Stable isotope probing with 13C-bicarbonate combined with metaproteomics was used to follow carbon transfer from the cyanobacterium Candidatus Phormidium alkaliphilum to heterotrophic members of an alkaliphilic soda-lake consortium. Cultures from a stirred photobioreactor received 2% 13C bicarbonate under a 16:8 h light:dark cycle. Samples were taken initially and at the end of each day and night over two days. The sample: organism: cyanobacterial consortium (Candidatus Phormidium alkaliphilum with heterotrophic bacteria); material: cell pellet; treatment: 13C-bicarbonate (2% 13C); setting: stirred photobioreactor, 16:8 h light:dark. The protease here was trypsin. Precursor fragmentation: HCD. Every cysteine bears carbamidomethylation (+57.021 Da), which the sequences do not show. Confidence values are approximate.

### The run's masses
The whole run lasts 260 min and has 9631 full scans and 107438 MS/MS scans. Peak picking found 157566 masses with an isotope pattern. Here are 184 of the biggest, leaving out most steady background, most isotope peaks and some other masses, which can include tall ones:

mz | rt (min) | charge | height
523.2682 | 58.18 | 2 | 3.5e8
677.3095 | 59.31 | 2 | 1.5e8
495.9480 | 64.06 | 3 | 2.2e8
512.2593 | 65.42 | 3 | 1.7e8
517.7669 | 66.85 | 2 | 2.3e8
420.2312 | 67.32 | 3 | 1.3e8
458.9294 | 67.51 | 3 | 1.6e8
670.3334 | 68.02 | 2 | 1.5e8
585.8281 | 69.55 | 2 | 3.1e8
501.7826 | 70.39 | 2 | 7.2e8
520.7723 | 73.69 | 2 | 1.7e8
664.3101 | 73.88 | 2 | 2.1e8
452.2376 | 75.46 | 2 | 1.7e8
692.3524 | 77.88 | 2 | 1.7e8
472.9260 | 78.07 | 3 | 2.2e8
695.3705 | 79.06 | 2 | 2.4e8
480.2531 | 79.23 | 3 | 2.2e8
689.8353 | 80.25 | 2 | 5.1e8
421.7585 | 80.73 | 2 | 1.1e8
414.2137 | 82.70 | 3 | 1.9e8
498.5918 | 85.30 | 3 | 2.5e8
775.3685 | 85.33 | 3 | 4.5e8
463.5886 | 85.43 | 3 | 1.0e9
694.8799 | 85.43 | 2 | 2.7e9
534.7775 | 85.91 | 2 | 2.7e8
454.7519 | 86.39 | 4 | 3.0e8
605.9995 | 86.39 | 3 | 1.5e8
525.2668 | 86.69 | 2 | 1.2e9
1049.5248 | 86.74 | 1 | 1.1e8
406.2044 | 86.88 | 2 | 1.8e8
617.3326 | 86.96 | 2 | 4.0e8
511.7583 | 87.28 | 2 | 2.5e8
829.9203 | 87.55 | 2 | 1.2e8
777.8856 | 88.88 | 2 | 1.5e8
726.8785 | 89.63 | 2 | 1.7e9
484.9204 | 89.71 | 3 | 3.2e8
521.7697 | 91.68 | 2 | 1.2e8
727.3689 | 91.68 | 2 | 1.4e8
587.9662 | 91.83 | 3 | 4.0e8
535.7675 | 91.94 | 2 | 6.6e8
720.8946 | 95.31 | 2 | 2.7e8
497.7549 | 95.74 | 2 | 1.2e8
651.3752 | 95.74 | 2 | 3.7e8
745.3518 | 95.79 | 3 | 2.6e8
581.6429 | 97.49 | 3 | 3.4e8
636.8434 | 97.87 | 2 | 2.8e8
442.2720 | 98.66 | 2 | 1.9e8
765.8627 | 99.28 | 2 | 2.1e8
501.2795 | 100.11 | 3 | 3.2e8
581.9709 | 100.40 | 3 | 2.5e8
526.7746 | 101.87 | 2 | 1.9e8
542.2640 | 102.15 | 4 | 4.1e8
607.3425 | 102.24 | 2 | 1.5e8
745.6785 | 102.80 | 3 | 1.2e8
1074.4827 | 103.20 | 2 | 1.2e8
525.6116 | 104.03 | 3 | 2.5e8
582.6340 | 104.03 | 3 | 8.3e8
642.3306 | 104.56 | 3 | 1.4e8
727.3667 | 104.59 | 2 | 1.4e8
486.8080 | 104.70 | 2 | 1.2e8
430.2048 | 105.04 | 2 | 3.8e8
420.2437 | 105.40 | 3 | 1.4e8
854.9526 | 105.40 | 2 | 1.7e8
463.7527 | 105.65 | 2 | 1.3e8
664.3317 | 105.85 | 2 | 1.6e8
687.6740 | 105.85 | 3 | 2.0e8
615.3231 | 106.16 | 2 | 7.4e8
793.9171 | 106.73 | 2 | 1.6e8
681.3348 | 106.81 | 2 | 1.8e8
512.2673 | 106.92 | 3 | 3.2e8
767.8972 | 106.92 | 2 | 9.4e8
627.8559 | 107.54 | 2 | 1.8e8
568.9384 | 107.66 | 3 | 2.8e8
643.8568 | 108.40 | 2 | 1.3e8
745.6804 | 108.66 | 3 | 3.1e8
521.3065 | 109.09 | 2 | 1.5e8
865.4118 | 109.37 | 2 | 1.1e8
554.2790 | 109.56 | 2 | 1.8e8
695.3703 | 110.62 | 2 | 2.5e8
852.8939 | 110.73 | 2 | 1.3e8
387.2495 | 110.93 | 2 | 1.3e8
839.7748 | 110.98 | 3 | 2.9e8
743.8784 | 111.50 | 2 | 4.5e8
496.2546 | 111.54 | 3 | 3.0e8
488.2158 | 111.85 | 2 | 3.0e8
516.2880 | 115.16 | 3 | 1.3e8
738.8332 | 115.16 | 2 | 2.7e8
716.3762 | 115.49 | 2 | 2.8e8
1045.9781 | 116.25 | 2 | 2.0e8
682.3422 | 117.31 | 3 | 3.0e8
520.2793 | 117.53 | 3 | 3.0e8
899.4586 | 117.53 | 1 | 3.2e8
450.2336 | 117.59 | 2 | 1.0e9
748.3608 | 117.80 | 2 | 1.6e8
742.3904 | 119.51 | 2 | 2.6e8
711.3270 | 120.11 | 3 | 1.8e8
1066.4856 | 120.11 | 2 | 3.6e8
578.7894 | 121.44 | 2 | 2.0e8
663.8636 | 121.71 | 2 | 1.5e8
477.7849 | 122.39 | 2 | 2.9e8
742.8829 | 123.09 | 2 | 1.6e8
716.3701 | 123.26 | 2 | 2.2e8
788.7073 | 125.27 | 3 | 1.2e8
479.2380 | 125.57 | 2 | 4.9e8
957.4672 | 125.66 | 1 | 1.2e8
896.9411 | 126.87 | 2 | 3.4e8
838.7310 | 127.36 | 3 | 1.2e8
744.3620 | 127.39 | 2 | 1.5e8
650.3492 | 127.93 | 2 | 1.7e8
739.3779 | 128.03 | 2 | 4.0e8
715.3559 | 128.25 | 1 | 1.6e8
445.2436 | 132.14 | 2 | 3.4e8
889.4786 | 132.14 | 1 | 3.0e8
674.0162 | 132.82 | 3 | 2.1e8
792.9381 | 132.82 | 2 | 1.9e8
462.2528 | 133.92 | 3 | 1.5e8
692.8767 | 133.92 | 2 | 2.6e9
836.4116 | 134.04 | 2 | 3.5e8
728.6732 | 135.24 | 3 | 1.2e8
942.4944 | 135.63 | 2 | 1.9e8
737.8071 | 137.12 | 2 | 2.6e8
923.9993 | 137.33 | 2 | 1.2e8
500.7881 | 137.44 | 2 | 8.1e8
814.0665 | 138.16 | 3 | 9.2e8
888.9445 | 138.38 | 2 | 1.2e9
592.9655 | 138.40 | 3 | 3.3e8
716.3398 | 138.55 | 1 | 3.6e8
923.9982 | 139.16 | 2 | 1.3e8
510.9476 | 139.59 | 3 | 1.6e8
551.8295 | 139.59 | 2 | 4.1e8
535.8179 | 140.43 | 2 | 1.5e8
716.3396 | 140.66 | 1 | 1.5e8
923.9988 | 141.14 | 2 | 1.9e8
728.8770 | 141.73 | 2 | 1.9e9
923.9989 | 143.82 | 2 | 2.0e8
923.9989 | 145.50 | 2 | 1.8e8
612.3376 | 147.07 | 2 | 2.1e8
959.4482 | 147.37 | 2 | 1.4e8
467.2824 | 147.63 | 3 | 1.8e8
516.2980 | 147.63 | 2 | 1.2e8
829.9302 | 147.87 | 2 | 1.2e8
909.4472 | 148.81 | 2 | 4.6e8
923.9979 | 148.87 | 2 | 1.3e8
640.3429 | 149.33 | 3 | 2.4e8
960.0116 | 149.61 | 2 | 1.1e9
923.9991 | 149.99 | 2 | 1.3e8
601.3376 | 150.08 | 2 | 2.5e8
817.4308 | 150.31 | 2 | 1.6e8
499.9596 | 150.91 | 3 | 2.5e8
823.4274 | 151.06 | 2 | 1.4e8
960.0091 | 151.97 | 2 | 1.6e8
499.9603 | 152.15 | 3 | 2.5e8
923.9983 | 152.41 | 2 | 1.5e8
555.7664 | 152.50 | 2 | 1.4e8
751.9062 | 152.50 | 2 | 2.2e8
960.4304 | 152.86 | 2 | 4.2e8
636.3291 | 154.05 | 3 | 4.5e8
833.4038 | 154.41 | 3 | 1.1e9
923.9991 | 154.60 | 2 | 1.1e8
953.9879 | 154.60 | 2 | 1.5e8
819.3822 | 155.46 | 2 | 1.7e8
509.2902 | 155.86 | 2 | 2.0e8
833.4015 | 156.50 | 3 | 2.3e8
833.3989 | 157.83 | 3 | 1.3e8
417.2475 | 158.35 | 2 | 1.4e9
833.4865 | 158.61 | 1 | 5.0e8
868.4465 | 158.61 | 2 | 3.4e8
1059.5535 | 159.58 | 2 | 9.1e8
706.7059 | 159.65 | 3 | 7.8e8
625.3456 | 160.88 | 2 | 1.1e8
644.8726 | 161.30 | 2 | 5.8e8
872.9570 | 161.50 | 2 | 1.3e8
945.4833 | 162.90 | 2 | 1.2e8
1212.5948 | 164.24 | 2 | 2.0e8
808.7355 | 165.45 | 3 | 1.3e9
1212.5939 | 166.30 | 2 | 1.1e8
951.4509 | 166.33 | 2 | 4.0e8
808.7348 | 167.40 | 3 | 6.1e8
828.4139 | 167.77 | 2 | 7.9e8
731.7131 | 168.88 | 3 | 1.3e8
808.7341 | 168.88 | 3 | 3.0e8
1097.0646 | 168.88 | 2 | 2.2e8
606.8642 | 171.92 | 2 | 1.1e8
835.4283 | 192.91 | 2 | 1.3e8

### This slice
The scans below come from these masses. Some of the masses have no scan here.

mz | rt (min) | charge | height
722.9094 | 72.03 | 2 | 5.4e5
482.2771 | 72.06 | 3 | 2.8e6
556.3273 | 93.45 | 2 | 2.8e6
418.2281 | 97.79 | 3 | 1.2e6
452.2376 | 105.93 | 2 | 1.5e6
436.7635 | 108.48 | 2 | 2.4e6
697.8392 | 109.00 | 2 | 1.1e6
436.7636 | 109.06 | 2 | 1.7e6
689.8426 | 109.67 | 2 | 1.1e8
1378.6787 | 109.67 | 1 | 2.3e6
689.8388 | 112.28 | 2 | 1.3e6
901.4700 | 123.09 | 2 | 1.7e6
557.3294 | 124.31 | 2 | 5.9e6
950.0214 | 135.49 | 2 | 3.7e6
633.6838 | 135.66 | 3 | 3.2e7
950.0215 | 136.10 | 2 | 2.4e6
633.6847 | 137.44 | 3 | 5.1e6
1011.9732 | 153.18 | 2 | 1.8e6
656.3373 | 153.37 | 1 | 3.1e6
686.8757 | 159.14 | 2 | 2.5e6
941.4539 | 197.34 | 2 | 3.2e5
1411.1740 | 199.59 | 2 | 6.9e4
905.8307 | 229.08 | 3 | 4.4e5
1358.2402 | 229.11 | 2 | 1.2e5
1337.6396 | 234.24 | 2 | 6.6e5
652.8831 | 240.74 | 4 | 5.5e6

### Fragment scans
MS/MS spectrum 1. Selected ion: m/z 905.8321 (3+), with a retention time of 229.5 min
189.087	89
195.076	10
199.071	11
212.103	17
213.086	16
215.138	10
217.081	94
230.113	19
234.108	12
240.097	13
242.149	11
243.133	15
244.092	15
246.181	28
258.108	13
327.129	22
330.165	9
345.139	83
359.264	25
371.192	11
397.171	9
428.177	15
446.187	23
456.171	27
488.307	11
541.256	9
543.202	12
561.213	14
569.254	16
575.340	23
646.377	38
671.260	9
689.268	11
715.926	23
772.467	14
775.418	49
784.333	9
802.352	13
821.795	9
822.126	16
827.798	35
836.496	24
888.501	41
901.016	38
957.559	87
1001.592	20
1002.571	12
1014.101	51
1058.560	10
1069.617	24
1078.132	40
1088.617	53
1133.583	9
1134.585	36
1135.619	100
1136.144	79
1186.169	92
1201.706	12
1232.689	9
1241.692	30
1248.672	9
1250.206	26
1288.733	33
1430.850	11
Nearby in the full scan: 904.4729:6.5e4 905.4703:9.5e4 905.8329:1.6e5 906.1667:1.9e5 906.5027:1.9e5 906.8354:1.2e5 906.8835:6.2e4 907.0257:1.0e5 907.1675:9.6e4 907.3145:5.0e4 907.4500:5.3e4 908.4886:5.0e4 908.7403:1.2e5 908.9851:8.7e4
Interpretation: SEQTDQILEQLK(+14.02)SLSLLEASELVK
Conf.: high
Peak identities: 189.087 is a2, 199.071 is b2-H2O, 212.103 is internal QT-H2O, 215.138 is internal LE-CO, 217.081 is b2, 230.113 is internal QT, 240.097 is internal EQ-H2O, 242.149 is internal QI, 243.133 is internal LE, 244.092 is internal DQ, 246.181 is y2, 258.108 is internal EQ, 327.129 is b3-H2O, 330.165 is internal SEL, 345.139 is b3, 359.264 is y3, 371.192 is internal LEQ, 428.177 is b4-H2O, 446.187 is b4, 488.307 is y4, 543.202 is b5-H2O, 561.213 is b5, 575.340 is y5, 646.377 is y6, 671.260 is b6-H2O, 689.268 is b6, 715.926 is y13^2, 772.467 is y14^2, 775.418 is y7, 802.352 is b7, 836.496 is y15^2, 888.501 is y8, 901.016 is y16^2, 957.559 is y17^2, 1001.592 is y9, 1014.101 is y18^2, 1069.617 is y19-NH3^2, 1078.132 is y19^2, 1088.617 is y10, 1186.169 is y21^2, 1201.706 is y11, 1241.692 is y22-NH3^2, 1250.206 is y22^2, 1288.733 is y12, 1430.850 is y13

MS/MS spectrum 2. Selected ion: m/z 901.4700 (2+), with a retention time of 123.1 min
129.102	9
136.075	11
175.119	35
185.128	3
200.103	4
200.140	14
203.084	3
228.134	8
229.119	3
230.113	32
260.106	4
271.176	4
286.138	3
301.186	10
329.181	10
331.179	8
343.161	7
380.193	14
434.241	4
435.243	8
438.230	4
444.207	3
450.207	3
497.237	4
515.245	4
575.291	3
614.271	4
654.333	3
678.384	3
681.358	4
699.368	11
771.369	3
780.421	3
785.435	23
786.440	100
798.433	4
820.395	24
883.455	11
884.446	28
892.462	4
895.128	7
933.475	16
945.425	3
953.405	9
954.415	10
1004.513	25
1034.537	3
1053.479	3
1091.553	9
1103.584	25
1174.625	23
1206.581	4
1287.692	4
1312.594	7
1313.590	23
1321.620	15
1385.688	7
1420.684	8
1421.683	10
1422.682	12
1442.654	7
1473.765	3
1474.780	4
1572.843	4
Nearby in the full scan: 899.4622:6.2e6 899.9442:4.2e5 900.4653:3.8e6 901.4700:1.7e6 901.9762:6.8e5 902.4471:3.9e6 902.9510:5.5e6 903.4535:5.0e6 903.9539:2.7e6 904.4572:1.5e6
Interpretation: TQVDALAVAIGTSHGAYK
Conf.: high
Peak identities: 129.102 is y1-H2O, 136.075 is imm Y, 230.113 is b2, 286.138 is internal VDA, 301.186 is a3, 329.181 is b3, 343.161 is internal QVD, 438.230 is y4, 444.207 is b4, 497.237 is b5-H2O, 515.245 is b5, 575.291 is y5, 681.358 is b7-H2O, 699.368 is b7, 780.421 is b8-H2O, 798.433 is b8, 820.395 is y8, 892.462 is prec-H2O^2, 933.475 is y9, 1004.513 is y10, 1103.584 is y11, 1174.625 is y12, 1287.692 is y13, 1473.765 is y15, 1474.780 is y15+i, 1572.843 is y16

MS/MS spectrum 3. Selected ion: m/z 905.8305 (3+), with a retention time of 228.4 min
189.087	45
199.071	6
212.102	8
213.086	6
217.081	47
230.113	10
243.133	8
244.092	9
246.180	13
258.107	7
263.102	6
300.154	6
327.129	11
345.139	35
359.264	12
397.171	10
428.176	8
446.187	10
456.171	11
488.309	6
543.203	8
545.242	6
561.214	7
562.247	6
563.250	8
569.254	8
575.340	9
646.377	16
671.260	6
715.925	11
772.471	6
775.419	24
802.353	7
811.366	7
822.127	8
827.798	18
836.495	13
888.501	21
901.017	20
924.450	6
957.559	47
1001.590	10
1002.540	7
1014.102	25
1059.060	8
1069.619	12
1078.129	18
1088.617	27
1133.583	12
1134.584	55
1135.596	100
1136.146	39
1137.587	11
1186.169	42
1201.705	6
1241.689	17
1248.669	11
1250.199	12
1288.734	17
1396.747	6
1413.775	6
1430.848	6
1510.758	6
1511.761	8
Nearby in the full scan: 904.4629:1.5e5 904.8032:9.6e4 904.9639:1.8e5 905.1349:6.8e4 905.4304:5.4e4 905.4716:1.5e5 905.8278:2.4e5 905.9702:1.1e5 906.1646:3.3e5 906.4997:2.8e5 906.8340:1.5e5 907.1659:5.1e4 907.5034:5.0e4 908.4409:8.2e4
Same precursor as scan 1. Recurring here: scan 1's y14^2, y15^2, y16^2, y17^2, y18^2, y19^2, y21^2 and y22^2.
Interpretation: SEQTDQILEQLK(+14.02)SLSLLEASELVK
Conf.: high
Peak identities: 189.087 is a2, 199.071 is b2-H2O, 212.102 is internal QT-H2O, 217.081 is b2, 230.113 is internal QT, 243.133 is internal LE, 244.092 is internal DQ, 246.180 is y2, 258.107 is internal EQ, 327.129 is b3-H2O, 345.139 is b3, 359.264 is y3, 428.176 is b4-H2O, 446.187 is b4, 488.309 is y4, 543.203 is b5-H2O, 561.214 is b5, 575.340 is y5, 646.377 is y6, 671.260 is b6-H2O, 715.925 is y13^2, 772.471 is y14^2, 775.419 is y7, 802.353 is b7, 836.495 is y15^2, 888.501 is y8, 901.017 is y16^2, 957.559 is y17^2, 1001.590 is y9, 1014.102 is y18^2, 1069.619 is y19-NH3^2, 1078.129 is y19^2, 1088.617 is y10, 1186.169 is y21^2, 1201.705 is y11, 1241.689 is y22-NH3^2, 1250.199 is y22^2, 1288.734 is y12, 1430.848 is y13

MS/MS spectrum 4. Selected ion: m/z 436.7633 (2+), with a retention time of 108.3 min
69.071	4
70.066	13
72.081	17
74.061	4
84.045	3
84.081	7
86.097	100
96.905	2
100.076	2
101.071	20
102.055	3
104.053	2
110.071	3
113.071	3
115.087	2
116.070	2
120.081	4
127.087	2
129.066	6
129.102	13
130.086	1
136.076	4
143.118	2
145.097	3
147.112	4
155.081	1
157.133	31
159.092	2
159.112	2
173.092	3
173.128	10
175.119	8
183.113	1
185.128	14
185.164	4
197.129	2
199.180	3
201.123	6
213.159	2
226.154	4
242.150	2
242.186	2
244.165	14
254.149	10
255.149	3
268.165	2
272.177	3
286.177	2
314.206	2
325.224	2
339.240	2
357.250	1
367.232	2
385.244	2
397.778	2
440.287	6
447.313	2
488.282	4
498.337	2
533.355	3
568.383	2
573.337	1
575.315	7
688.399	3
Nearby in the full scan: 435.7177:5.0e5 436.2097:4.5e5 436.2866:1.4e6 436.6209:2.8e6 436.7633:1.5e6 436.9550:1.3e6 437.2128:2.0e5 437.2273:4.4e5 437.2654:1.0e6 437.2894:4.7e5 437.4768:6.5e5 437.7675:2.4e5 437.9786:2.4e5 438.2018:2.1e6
Interpretation: ALLSALER
Conf.: very high
Peak identities: 84.045 is imm E-H2O, 86.097 is imm L/I, 102.055 is imm E, 157.133 is a2, 173.128 is internal LS-CO, 175.119 is y1, 183.113 is internal LS-H2O, 185.128 is b2, 201.123 is internal LS, 314.206 is internal LLS, 357.250 is a4, 367.232 is b4-H2O, 385.244 is b4, 488.282 is y4, 575.315 is y5, 688.399 is y6

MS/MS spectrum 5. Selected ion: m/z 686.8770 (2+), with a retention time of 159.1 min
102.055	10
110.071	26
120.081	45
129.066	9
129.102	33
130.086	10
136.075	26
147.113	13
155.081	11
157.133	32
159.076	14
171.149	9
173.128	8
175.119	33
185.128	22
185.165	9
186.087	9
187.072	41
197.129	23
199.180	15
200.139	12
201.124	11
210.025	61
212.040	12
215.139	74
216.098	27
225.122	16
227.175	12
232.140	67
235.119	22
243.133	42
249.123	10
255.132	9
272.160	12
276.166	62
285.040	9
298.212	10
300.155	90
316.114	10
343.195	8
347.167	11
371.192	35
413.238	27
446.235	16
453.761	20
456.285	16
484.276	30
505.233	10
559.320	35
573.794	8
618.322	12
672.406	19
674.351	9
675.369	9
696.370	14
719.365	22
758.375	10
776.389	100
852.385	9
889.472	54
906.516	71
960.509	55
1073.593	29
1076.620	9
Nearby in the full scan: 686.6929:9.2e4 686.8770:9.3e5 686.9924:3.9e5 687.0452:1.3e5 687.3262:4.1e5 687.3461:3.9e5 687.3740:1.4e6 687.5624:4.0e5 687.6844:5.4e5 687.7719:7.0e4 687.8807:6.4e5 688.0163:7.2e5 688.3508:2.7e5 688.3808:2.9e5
Interpretation: DAILALGTLNDTR
Conf.: very high
Peak identities: 159.076 is a2, 175.119 is y1, 187.072 is b2, 272.160 is a3, 276.166 is y2, 298.212 is internal AIL, 300.155 is b3, 343.195 is internal ALGT, 413.238 is b4, 456.285 is a5, 484.276 is b5, 505.233 is y4, 618.322 is y5, 719.365 is y6, 758.375 is y7-H2O, 776.389 is y7, 889.472 is y8, 960.509 is y9, 1073.593 is y10

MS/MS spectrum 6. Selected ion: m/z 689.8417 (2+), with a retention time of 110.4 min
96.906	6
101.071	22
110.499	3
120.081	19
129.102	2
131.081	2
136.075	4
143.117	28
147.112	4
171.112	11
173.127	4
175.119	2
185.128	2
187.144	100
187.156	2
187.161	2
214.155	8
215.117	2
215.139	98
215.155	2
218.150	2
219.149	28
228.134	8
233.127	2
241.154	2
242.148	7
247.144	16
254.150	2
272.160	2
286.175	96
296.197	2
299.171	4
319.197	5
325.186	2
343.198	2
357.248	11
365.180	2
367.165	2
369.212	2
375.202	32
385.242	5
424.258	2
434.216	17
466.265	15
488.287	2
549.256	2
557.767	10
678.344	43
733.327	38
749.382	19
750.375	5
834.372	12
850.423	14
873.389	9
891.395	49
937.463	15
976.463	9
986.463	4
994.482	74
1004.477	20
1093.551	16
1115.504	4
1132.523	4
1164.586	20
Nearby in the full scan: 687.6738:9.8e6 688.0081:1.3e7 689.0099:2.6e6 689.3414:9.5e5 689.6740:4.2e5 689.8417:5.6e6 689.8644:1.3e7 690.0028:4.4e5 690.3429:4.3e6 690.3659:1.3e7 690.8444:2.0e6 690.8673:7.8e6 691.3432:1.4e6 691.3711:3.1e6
Interpretation: FVQLGTPSDAGMR
Conf.: very high
Peak identities: 101.071 is imm Q, 120.081 is imm F, 175.119 is y1, 219.149 is a2, 247.144 is b2, 254.150 is internal LGT-H2O, 272.160 is internal LGT, 299.171 is internal QLG, 367.165 is y7^2, 369.212 is internal LGTP, 375.202 is b3, 434.216 is y4, 488.287 is b4, 557.767 is y11-H2O^2, 733.327 is y7, 834.372 is y8, 873.389 is y9-H2O, 891.395 is y9, 986.463 is y10-H2O, 1004.477 is y10, 1115.504 is y11-NH3, 1132.523 is y11
Another precursor seems to contribute: TLAVGSTAPDFTAK [z=2] - 147.112 is y1, 215.139 is b2, 218.150 is y2, 286.175 is b3, 319.197 is y3, 385.242 is b4, 466.265 is y4, 678.344 is y6, 749.382 is y7, 850.423 is y8, 937.463 is y9, 994.482 is y10, 1093.551 is y11, 1164.586 is y12

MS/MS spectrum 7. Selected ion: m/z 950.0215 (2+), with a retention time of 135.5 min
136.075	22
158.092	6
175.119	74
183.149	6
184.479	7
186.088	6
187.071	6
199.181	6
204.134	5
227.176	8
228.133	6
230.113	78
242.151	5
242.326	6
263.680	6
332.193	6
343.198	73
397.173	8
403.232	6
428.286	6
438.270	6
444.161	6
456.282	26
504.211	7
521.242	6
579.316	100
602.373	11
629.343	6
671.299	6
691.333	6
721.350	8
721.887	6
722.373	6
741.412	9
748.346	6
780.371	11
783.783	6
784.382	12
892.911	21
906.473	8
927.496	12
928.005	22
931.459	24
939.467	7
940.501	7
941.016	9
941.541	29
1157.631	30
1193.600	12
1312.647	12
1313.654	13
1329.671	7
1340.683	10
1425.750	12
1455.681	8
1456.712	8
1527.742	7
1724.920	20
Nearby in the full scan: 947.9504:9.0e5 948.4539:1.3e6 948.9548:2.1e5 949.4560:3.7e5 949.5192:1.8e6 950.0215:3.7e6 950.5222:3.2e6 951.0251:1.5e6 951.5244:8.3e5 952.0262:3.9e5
Interpretation: TQIILGDSEPIESALRR with an M+1 precursor
Conf.: very high
Peak identities: 158.092 is y1-NH3, 175.119 is y1, 199.181 is internal II-CO, 227.176 is internal II, 230.113 is b2, 242.151 is internal QI, 343.198 is b3, 428.286 is a4, 438.270 is b4-H2O, 456.282 is b4, 579.316 is y10^2, 602.373 is y5, 721.887 is y13^2, 741.412 is b7, 939.467 is b9-H2O, 941.016 is prec-NH3^2, 941.541 is y8, 1157.631 is y10, 1312.647 is y12-NH3, 1313.654 is y12-NH3+i, 1329.671 is y12

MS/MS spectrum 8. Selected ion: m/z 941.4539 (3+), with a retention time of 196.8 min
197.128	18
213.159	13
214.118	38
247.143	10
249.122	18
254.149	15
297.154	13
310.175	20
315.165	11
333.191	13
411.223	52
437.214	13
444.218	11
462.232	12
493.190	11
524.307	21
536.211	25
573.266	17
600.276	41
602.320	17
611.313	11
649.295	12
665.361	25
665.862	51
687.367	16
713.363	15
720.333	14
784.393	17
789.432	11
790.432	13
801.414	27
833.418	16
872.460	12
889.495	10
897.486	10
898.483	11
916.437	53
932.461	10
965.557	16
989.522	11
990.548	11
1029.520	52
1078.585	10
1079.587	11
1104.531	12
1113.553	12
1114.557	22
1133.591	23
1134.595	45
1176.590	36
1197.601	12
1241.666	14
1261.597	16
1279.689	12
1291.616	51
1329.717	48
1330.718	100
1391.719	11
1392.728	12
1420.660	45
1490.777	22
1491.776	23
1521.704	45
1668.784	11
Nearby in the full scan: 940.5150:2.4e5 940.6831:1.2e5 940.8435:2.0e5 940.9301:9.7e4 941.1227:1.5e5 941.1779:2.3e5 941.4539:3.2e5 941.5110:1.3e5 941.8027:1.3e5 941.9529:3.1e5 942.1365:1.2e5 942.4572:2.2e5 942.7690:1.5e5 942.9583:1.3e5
Interpretation: EVIADSIETVCNGQSLDGVLAIGGCDK with an M+2 precursor
Conf.: low
Could also be: EVIADSIETVCN(+0.98)GQSLDGVLAIGGCDK with an M+1 precursor (very low)
Deamidation and a 13C precursor both add about 1 Da.
Peak identities for the first candidate: 536.211 is y5, 649.295 is y6, 720.333 is y7, 833.418 is y8, 1104.531 is y11

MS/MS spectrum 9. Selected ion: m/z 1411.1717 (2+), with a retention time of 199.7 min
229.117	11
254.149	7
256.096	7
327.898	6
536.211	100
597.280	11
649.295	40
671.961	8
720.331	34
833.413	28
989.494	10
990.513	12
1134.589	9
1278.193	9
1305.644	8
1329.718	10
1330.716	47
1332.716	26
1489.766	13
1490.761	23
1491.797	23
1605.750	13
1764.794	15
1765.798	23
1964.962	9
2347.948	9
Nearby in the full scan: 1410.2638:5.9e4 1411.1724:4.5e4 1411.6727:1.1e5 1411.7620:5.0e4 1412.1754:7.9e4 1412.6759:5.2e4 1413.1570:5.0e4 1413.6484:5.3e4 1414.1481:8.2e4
Interpretation: EVIADSIETVCN(+0.98)GQSLDGVLAIGGCDK
Conf.: moderate
Could also be: EVIADSIETVCNGQSLDGVLAIGGCDK with an M+1 precursor (very low)
Deamidation and a 13C precursor both add about 1 Da.
Peak identities for the first candidate: 229.117 is b2, 536.211 is y5, 597.280 is b6-H2O, 649.295 is y6, 720.331 is y7, 833.413 is y8, 1764.794 is y17, 1765.798 is y17+i

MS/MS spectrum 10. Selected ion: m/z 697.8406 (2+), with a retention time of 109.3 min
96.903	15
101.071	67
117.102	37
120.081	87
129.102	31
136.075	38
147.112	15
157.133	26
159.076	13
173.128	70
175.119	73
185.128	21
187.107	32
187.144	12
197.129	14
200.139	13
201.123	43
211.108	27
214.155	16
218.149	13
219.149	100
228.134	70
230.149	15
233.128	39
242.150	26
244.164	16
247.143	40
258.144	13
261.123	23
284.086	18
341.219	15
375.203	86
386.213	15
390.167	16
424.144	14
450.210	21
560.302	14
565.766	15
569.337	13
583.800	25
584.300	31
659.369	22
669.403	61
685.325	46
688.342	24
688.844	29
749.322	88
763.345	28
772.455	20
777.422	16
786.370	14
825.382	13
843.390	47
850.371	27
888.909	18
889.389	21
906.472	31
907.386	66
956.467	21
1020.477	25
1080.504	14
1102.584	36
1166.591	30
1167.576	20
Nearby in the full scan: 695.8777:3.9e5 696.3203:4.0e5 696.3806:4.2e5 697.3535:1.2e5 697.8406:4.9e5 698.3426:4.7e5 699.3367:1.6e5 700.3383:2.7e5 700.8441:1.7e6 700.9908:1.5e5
Against scan 6, the neutral mass is about 16.00 Da heavier. Recurring here: that scan's b2, b3 and y1. Moved by the same mass: scan 6's y4 to 450.210, y7 to 749.322, y8 to 850.371, y9 to 907.386, y10 to 1020.477.
Interpretation: FVQLGTPSDAGM(+15.99)R
Conf.: very high
Peak identities: 101.071 is imm Q, 120.081 is imm F, 175.119 is y1, 219.149 is a2, 247.143 is b2, 341.219 is internal VQL, 375.203 is b3, 386.213 is y4-CH4SO, 450.210 is y4, 565.766 is y11-H2O^2, 685.325 is y7-CH4SO, 749.322 is y7, 786.370 is y8-CH4SO, 843.390 is y9-CH4SO, 850.371 is y8, 889.389 is y9-H2O, 907.386 is y9, 1020.477 is y10

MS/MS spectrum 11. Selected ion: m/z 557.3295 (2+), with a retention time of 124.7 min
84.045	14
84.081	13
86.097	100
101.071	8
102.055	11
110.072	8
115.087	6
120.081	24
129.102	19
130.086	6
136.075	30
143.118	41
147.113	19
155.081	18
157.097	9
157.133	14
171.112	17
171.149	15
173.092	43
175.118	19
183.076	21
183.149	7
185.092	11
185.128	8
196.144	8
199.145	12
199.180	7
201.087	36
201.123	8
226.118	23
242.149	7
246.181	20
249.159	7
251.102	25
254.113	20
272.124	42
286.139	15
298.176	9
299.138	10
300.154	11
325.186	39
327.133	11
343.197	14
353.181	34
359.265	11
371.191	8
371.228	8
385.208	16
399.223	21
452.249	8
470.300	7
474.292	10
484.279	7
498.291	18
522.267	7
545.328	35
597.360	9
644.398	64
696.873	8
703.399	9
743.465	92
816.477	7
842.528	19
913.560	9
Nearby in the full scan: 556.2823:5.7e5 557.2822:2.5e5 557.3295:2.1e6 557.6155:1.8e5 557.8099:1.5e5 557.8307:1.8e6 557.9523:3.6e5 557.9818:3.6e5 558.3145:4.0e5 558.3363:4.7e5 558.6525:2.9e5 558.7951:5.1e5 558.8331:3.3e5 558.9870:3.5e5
Interpretation: EAAVVVADIVK
Conf.: very high
Peak identities: 84.045 is imm E-H2O, 84.081 is imm K-NH3, 86.097 is imm L/I, 102.055 is a1, 129.102 is y1-H2O, 130.086 is y1-NH3, 143.118 is internal AV-CO, 147.113 is y1, 171.112 is internal AV, 171.149 is internal VV-CO, 173.092 is a2, 183.076 is b2-H2O, 199.145 is internal VV, 201.087 is b2, 242.149 is internal AAV, 246.181 is y2, 254.113 is b3-H2O, 272.124 is b3, 286.139 is internal VAD, 300.154 is internal ADI, 343.197 is a4, 353.181 is b4-H2O, 359.265 is y3, 371.191 is b4, 385.208 is internal VVAD, 399.223 is internal VADI, 452.249 is b5-H2O, 474.292 is y4, 545.328 is y5, 644.398 is y6, 743.465 is y7, 842.528 is y8

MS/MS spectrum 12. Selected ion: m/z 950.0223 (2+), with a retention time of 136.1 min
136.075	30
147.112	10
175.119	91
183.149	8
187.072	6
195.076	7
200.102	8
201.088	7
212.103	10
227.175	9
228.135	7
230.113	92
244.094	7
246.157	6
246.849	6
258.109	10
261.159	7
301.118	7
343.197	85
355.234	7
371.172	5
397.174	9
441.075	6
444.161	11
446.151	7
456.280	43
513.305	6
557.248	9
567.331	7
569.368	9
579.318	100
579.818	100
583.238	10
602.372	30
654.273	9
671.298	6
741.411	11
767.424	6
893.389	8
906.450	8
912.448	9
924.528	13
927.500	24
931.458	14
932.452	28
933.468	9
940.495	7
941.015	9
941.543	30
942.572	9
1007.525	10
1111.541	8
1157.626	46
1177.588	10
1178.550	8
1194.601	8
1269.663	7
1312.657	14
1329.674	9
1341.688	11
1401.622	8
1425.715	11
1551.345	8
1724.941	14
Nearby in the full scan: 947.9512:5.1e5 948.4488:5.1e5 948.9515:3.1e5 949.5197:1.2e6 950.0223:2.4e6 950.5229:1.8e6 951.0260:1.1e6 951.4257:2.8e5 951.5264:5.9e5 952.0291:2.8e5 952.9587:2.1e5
Interpretation: TQIILGDSEPIESALRR with an M+1 precursor
Conf.: very high
Peak identities: 175.119 is y1, 212.103 is b2-H2O, 227.175 is internal II, 230.113 is b2, 343.197 is b3, 355.234 is internal QII, 456.280 is b4, 569.368 is b5, 579.318 is y10^2, 579.818 is y10^2+i, 602.372 is y5, 741.411 is b7, 924.528 is y8-NH3, 941.015 is prec-NH3^2, 941.543 is y8, 1157.626 is y10, 1312.657 is y12-NH3, 1329.674 is y12

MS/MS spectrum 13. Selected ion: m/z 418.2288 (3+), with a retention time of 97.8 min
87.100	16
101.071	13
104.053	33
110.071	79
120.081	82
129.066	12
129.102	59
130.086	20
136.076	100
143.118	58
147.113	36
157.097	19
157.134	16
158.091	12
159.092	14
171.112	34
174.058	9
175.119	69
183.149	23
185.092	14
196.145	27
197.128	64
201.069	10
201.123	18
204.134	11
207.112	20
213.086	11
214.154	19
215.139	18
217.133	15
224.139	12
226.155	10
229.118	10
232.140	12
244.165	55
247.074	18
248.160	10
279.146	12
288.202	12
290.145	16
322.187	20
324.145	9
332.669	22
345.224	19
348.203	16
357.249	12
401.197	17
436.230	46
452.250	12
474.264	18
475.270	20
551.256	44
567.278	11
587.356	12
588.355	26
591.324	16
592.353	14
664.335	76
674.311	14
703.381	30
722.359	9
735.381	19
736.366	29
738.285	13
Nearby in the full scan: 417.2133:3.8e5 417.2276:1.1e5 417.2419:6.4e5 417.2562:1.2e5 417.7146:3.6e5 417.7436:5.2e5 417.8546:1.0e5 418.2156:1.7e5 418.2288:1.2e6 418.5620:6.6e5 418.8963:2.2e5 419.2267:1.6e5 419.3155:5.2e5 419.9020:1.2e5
Interpretation: QLPIHPDFTGK
Conf.: very high
Peak identities: 101.071 is a1, 110.071 is imm H, 120.081 is imm F, 129.102 is y1-H2O, 130.086 is y1-NH3, 147.113 is y1, 204.134 is y2, 214.154 is a2, 224.139 is b2-H2O, 332.669 is y6^2, 348.203 is internal PIH, 401.197 is y7^2, 452.250 is y4, 567.278 is y5, 664.335 is y6

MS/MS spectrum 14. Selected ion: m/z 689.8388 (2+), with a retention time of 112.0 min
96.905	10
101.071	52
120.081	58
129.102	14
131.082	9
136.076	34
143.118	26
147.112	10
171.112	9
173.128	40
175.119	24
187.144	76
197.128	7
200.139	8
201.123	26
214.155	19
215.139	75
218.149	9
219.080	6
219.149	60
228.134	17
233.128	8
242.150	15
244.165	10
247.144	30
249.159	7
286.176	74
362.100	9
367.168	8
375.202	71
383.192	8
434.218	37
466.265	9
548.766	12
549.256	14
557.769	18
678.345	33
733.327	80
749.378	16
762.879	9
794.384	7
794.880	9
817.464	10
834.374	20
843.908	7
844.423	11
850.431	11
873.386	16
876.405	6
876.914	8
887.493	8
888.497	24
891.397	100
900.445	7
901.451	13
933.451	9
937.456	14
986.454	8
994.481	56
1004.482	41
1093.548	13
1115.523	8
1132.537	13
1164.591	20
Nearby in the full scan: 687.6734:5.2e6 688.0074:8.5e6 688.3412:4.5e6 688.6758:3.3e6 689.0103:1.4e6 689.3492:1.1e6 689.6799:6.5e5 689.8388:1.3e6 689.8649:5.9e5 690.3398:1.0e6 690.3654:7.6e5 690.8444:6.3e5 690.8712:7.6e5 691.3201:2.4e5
The same precursor as scan 6, but 2 min later. Recurring here: scan 6's y1, y4, y7, y7^2, y8, y9, y10 and y11.
Interpretation: FVQLGTPSDAGMR
Conf.: high
Peak identities: 101.071 is imm Q, 120.081 is imm F, 143.118 is internal LG-CO, 171.112 is internal LG, 175.119 is y1, 200.139 is internal VQ-CO, 214.155 is internal QL-CO, 219.149 is a2, 228.134 is internal VQ, 242.150 is internal QL, 247.144 is b2, 367.168 is y7^2, 375.202 is b3, 434.218 is y4, 557.769 is y11-H2O^2, 733.327 is y7, 834.374 is y8, 873.386 is y9-H2O, 891.397 is y9, 1004.482 is y10, 1115.523 is y11-NH3, 1132.537 is y11
Another precursor seems to contribute: TLAVGSTAPDFTAK [z=2] - 147.112 is y1, 215.139 is b2, 218.149 is y2, 286.176 is b3, 466.265 is y4, 678.345 is y6, 749.378 is y7, 850.431 is y8, 937.456 is y9, 994.481 is y10, 1093.548 is y11, 1164.591 is y12

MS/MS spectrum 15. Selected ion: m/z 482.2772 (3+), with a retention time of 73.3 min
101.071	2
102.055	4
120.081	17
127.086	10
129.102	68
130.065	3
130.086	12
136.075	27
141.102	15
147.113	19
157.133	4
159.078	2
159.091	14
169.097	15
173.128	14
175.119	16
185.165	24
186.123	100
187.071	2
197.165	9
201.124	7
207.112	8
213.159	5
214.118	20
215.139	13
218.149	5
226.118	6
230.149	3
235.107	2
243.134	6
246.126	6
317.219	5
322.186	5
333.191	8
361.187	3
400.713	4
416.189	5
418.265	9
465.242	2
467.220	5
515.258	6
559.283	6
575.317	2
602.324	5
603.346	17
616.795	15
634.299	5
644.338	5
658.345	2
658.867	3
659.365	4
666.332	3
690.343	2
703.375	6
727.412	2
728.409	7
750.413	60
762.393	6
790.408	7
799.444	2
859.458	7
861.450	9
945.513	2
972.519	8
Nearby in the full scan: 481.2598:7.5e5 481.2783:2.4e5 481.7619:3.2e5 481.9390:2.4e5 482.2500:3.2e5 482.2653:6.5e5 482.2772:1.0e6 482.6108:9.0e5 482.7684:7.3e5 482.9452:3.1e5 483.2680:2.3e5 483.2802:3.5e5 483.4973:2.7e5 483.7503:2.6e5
Interpretation: KIVDKASQELWK
Conf.: high
Peak identities: 101.071 is imm Q, 102.055 is imm E, 129.102 is y1-H2O, 130.086 is y1-NH3, 147.113 is y1, 159.091 is imm W, 333.191 is y2, 575.317 is y4, 602.324 is y10^2, 658.867 is y11^2, 659.365 is y11^2+i, 703.375 is y5, 790.408 is y6, 861.450 is y7, 972.519 is y8-NH3

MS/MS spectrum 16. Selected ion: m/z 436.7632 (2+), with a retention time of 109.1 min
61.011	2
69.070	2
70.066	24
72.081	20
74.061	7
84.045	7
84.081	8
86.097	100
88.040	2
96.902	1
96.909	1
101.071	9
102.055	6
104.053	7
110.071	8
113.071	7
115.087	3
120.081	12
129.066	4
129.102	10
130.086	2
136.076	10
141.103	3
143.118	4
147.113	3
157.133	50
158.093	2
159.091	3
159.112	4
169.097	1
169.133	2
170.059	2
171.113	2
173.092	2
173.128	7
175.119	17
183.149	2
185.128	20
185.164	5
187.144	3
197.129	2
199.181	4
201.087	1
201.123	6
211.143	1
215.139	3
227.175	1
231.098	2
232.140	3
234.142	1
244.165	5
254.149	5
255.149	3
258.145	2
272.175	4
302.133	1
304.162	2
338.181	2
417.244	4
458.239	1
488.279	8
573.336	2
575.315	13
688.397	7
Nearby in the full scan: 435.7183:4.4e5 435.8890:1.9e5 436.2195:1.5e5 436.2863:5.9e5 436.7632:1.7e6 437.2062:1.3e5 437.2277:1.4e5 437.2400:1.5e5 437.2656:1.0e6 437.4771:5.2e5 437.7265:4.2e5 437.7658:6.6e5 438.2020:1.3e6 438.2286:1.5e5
The same precursor as scan 4. Recurring here: that scan's b2, y1, y4, y5 and y6.
Interpretation: ALLSALER
Conf.: very high
Peak identities: 84.045 is imm E-H2O, 86.097 is imm L/I, 102.055 is imm E, 157.133 is a2, 158.093 is y1-NH3, 173.128 is internal LS-CO, 175.119 is y1, 185.128 is b2, 199.181 is internal LL-CO, 201.123 is internal LS, 227.175 is internal LL, 304.162 is y2, 417.244 is y3, 488.279 is y4, 575.315 is y5, 688.397 is y6

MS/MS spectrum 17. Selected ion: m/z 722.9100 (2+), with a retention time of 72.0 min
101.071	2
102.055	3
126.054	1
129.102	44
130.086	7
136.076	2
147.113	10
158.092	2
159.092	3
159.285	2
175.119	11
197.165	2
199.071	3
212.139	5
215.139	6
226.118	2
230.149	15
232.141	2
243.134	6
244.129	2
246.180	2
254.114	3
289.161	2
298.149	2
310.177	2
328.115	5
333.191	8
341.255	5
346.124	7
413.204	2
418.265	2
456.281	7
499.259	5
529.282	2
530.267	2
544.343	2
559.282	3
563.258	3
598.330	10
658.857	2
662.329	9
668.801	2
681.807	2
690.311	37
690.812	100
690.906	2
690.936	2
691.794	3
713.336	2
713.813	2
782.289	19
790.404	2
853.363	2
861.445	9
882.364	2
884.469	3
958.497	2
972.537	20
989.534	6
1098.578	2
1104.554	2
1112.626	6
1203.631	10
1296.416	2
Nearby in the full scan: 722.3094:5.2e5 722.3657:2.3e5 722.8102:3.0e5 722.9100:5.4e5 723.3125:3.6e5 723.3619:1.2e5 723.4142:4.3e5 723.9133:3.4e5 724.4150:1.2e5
Same neutral mass as scan 15, in a different charge state. Recurring here: that scan's y1, y2, y6, y7 and y11^2.
Interpretation: KIVDKASQELWK
Conf.: very high
Peak identities: 101.071 is imm Q, 102.055 is imm E, 129.102 is y1-H2O, 130.086 is y1-NH3, 147.113 is y1, 159.092 is imm W, 333.191 is y2, 341.255 is b3, 456.281 is b4, 658.857 is y11^2, 790.404 is y6, 861.445 is y7, 989.534 is y8, 1104.554 is y9, 1112.626 is b10, 1203.631 is y10

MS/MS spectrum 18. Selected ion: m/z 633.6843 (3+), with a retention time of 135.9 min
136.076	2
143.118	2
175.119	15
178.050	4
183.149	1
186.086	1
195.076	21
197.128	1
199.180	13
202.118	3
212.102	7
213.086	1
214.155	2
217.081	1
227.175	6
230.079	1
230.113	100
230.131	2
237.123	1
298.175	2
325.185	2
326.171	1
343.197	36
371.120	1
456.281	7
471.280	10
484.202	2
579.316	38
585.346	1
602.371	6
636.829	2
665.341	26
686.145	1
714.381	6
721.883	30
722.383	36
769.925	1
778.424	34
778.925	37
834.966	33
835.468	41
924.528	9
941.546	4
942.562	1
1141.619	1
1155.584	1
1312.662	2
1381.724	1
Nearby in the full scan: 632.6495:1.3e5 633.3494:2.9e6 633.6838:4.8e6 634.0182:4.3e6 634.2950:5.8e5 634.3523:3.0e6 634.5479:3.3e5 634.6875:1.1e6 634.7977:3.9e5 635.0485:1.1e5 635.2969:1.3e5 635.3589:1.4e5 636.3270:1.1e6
Interpretation: TQIILGDSEPIESALRR with an M+1 precursor
Conf.: very high
Peak identities: 175.119 is y1, 199.180 is internal II-CO, 202.118 is a2, 212.102 is b2-H2O, 213.086 is b2-NH3, 217.081 is internal SE, 227.175 is internal II, 230.113 is b2, 325.185 is b3-H2O, 326.171 is b3-NH3, 343.197 is b3, 456.281 is b4, 471.280 is y8^2, 579.316 is y10^2, 585.346 is y5-NH3, 602.371 is y5, 636.829 is y11^2, 665.341 is y12^2, 714.381 is y6-NH3, 721.883 is y13^2, 722.383 is y13^2+i, 778.424 is y14^2, 778.925 is y14^2+i, 834.966 is y15^2, 835.468 is y15^2+i, 924.528 is y8-NH3, 941.546 is y8

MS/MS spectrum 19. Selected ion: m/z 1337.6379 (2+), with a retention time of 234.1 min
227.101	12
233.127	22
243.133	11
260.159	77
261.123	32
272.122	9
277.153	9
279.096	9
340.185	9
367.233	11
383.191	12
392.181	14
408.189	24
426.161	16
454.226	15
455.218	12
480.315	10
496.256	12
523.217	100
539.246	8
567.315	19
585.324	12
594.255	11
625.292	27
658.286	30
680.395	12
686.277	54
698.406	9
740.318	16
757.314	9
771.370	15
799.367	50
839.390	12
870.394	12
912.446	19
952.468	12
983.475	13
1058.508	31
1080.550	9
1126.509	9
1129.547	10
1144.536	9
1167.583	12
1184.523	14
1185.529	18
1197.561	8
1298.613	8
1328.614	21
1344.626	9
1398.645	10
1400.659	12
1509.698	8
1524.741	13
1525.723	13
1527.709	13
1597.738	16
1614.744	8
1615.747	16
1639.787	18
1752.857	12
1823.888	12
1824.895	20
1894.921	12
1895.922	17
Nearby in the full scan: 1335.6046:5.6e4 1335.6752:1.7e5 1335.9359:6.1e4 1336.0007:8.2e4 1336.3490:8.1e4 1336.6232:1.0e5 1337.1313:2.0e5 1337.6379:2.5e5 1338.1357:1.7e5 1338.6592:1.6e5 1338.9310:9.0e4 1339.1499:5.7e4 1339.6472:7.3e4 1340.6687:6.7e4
Interpretation: NFSEETAAAIDEEVSKLVDEAYSR with an M+1 precursor
Conf.: very high
Peak identities: 408.189 is y3-NH3, 496.256 is y4, 625.292 is y5, 740.318 is y6, 839.390 is y7, 912.446 is y16^2, 952.468 is y8, 983.475 is y18^2, 1080.550 is y9, 1167.583 is y10, 1197.561 is b22-H2O^2, 1328.614 is prec-NH3^2, 1524.741 is y13, 1639.787 is y14, 1752.857 is y15, 1823.888 is y16, 1824.895 is y16+i, 1894.921 is y17, 1895.922 is y17+i

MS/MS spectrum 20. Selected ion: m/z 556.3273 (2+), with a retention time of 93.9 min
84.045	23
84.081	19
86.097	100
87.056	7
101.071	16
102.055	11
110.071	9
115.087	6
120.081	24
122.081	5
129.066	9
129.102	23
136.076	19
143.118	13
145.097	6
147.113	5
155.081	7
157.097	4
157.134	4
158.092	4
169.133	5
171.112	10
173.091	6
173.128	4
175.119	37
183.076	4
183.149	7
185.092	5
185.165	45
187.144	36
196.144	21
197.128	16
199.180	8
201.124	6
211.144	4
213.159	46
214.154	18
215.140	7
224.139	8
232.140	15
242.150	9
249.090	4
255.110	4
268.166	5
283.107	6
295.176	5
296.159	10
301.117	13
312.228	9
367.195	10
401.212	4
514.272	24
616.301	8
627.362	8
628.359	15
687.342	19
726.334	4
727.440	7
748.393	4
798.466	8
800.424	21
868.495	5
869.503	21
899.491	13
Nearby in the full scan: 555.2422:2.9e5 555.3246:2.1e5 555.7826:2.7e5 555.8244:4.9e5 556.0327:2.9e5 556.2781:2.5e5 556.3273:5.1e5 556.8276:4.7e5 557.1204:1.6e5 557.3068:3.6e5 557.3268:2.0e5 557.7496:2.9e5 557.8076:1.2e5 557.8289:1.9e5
Interpretation: VLVLANSPE(+14.02)R
Conf.: low
Peak identities: 86.097 is imm L/I, 87.056 is imm N, 158.092 is y1-NH3, 175.119 is y1, 185.165 is a2, 213.159 is b2, 312.228 is b3, 616.301 is y5, 687.342 is y6, 800.424 is y7, 899.491 is y8

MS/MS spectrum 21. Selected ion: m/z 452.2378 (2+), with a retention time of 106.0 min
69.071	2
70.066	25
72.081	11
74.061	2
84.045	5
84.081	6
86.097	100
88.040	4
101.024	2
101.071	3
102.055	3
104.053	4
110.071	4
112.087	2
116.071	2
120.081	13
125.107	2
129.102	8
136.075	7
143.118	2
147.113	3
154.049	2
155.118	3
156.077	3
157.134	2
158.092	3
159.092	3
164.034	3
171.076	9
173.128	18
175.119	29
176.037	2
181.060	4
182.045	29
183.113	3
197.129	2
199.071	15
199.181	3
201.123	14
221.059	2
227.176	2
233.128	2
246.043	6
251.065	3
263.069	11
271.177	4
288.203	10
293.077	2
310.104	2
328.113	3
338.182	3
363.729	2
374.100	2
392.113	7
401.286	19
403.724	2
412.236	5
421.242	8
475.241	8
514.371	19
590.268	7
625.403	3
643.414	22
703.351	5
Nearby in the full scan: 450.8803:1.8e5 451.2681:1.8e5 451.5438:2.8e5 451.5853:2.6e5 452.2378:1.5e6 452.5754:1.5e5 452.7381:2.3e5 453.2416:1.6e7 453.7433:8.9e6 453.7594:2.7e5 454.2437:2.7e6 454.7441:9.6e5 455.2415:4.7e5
Interpretation: LSIDNWR
Conf.: very high
Peak identities: 86.097 is imm L/I, 88.040 is imm D, 112.087 is imm R-NH3, 158.092 is y1-NH3, 159.092 is imm W, 173.128 is a2, 175.119 is y1, 183.113 is b2-H2O, 201.123 is b2, 475.241 is y3, 590.268 is y4, 703.351 is y5

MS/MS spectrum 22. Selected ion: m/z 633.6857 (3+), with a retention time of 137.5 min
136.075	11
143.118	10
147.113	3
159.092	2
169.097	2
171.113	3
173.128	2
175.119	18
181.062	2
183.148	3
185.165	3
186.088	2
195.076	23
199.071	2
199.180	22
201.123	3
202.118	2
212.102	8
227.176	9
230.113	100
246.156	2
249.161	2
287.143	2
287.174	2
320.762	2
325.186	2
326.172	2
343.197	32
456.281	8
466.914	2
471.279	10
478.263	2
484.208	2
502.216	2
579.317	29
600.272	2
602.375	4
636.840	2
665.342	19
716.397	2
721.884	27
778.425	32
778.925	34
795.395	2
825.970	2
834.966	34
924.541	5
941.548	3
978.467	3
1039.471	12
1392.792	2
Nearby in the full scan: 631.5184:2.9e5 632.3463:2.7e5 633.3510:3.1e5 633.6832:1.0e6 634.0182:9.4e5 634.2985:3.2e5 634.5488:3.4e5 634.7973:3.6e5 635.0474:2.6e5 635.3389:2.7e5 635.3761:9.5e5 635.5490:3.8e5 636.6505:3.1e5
Interpretation: TQIILGDSEPIESALRR with an M+1 precursor
Conf.: very high
Peak identities: 143.118 is internal LG-CO, 171.113 is internal LG, 175.119 is y1, 199.180 is internal II-CO, 202.118 is a2, 212.102 is b2-H2O, 227.176 is internal II, 230.113 is b2, 325.186 is b3-H2O, 326.172 is b3-NH3, 343.197 is b3, 456.281 is b4, 471.279 is y8^2, 579.317 is y10^2, 602.375 is y5, 665.342 is y12^2, 721.884 is y13^2, 778.425 is y14^2, 778.925 is y14^2+i, 834.966 is y15^2, 941.548 is y8

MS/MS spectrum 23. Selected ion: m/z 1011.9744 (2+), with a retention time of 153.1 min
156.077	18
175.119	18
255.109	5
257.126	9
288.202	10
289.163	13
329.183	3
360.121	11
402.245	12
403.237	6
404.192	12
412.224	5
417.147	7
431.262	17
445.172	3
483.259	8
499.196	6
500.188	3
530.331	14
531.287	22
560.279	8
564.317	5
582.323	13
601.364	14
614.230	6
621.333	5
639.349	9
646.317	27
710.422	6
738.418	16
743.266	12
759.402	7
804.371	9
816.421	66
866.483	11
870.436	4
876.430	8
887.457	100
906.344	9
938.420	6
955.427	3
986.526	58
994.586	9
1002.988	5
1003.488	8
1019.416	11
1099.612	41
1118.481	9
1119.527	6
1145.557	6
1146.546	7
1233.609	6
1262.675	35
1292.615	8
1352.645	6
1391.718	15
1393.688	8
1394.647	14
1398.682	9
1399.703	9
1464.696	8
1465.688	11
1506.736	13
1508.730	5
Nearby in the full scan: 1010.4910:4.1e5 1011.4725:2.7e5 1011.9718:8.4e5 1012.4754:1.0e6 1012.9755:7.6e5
Interpretation: GGTGPM(+15.99)DEYLVAGIDEINR
Conf.: very high
Peak identities: 175.119 is y1, 255.109 is b4-H2O, 289.163 is y2, 360.121 is internal PM(+15.99)D, 402.245 is y3, 417.147 is internal GPM(+15.99)D, 499.196 is b6-H2O, 531.287 is y4, 614.230 is b7-H2O, 646.317 is y5, 743.266 is b8-H2O, 759.402 is y6, 816.421 is y7, 870.436 is y8-NH3, 887.457 is y8, 986.526 is y9, 1019.416 is b10-H2O, 1099.612 is y10, 1118.481 is b11-H2O, 1262.675 is y11, 1391.718 is y12, 1506.736 is y13

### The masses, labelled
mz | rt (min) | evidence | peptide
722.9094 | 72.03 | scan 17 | KIVDKASQELWK
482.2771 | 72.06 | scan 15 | KIVDKASQELWK
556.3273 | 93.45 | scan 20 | VLVLANSPE(+14.02)R (uncertain)
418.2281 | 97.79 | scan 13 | QLPIHPDFTGK
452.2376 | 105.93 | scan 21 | LSIDNWR
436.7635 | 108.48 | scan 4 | ALLSALER
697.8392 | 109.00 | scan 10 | FVQLGTPSDAGM(+15.99)R
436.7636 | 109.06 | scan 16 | ALLSALER
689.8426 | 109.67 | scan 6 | FVQLGTPSDAGMR
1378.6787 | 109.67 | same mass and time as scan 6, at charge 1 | FVQLGTPSDAGMR
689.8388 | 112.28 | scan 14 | FVQLGTPSDAGMR
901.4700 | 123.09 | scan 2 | TQVDALAVAIGTSHGAYK
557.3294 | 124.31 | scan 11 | EAAVVVADIVK
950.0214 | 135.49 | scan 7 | TQIILGDSEPIESALRR with an M+1 precursor
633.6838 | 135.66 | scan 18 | TQIILGDSEPIESALRR with an M+1 precursor
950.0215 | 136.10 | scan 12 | TQIILGDSEPIESALRR with an M+1 precursor
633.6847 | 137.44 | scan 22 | TQIILGDSEPIESALRR with an M+1 precursor
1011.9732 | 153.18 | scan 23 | GGTGPM(+15.99)DEYLVAGIDEINR
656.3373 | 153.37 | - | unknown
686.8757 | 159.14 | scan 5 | DAILALGTLNDTR
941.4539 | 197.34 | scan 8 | EVIADSIETVCNGQSLDGVLAIGGCDK with an M+2 precursor (uncertain)
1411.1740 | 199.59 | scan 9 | EVIADSIETVCN(+0.98)GQSLDGVLAIGGCDK (uncertain)
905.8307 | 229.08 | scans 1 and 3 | SEQTDQILEQLK(+14.02)SLSLLEASELVK
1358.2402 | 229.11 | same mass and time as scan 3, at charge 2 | SEQTDQILEQLK(+14.02)SLSLLEASELVK
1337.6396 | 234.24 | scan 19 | NFSEETAAAIDEEVSKLVDEAYSR with an M+1 precursor
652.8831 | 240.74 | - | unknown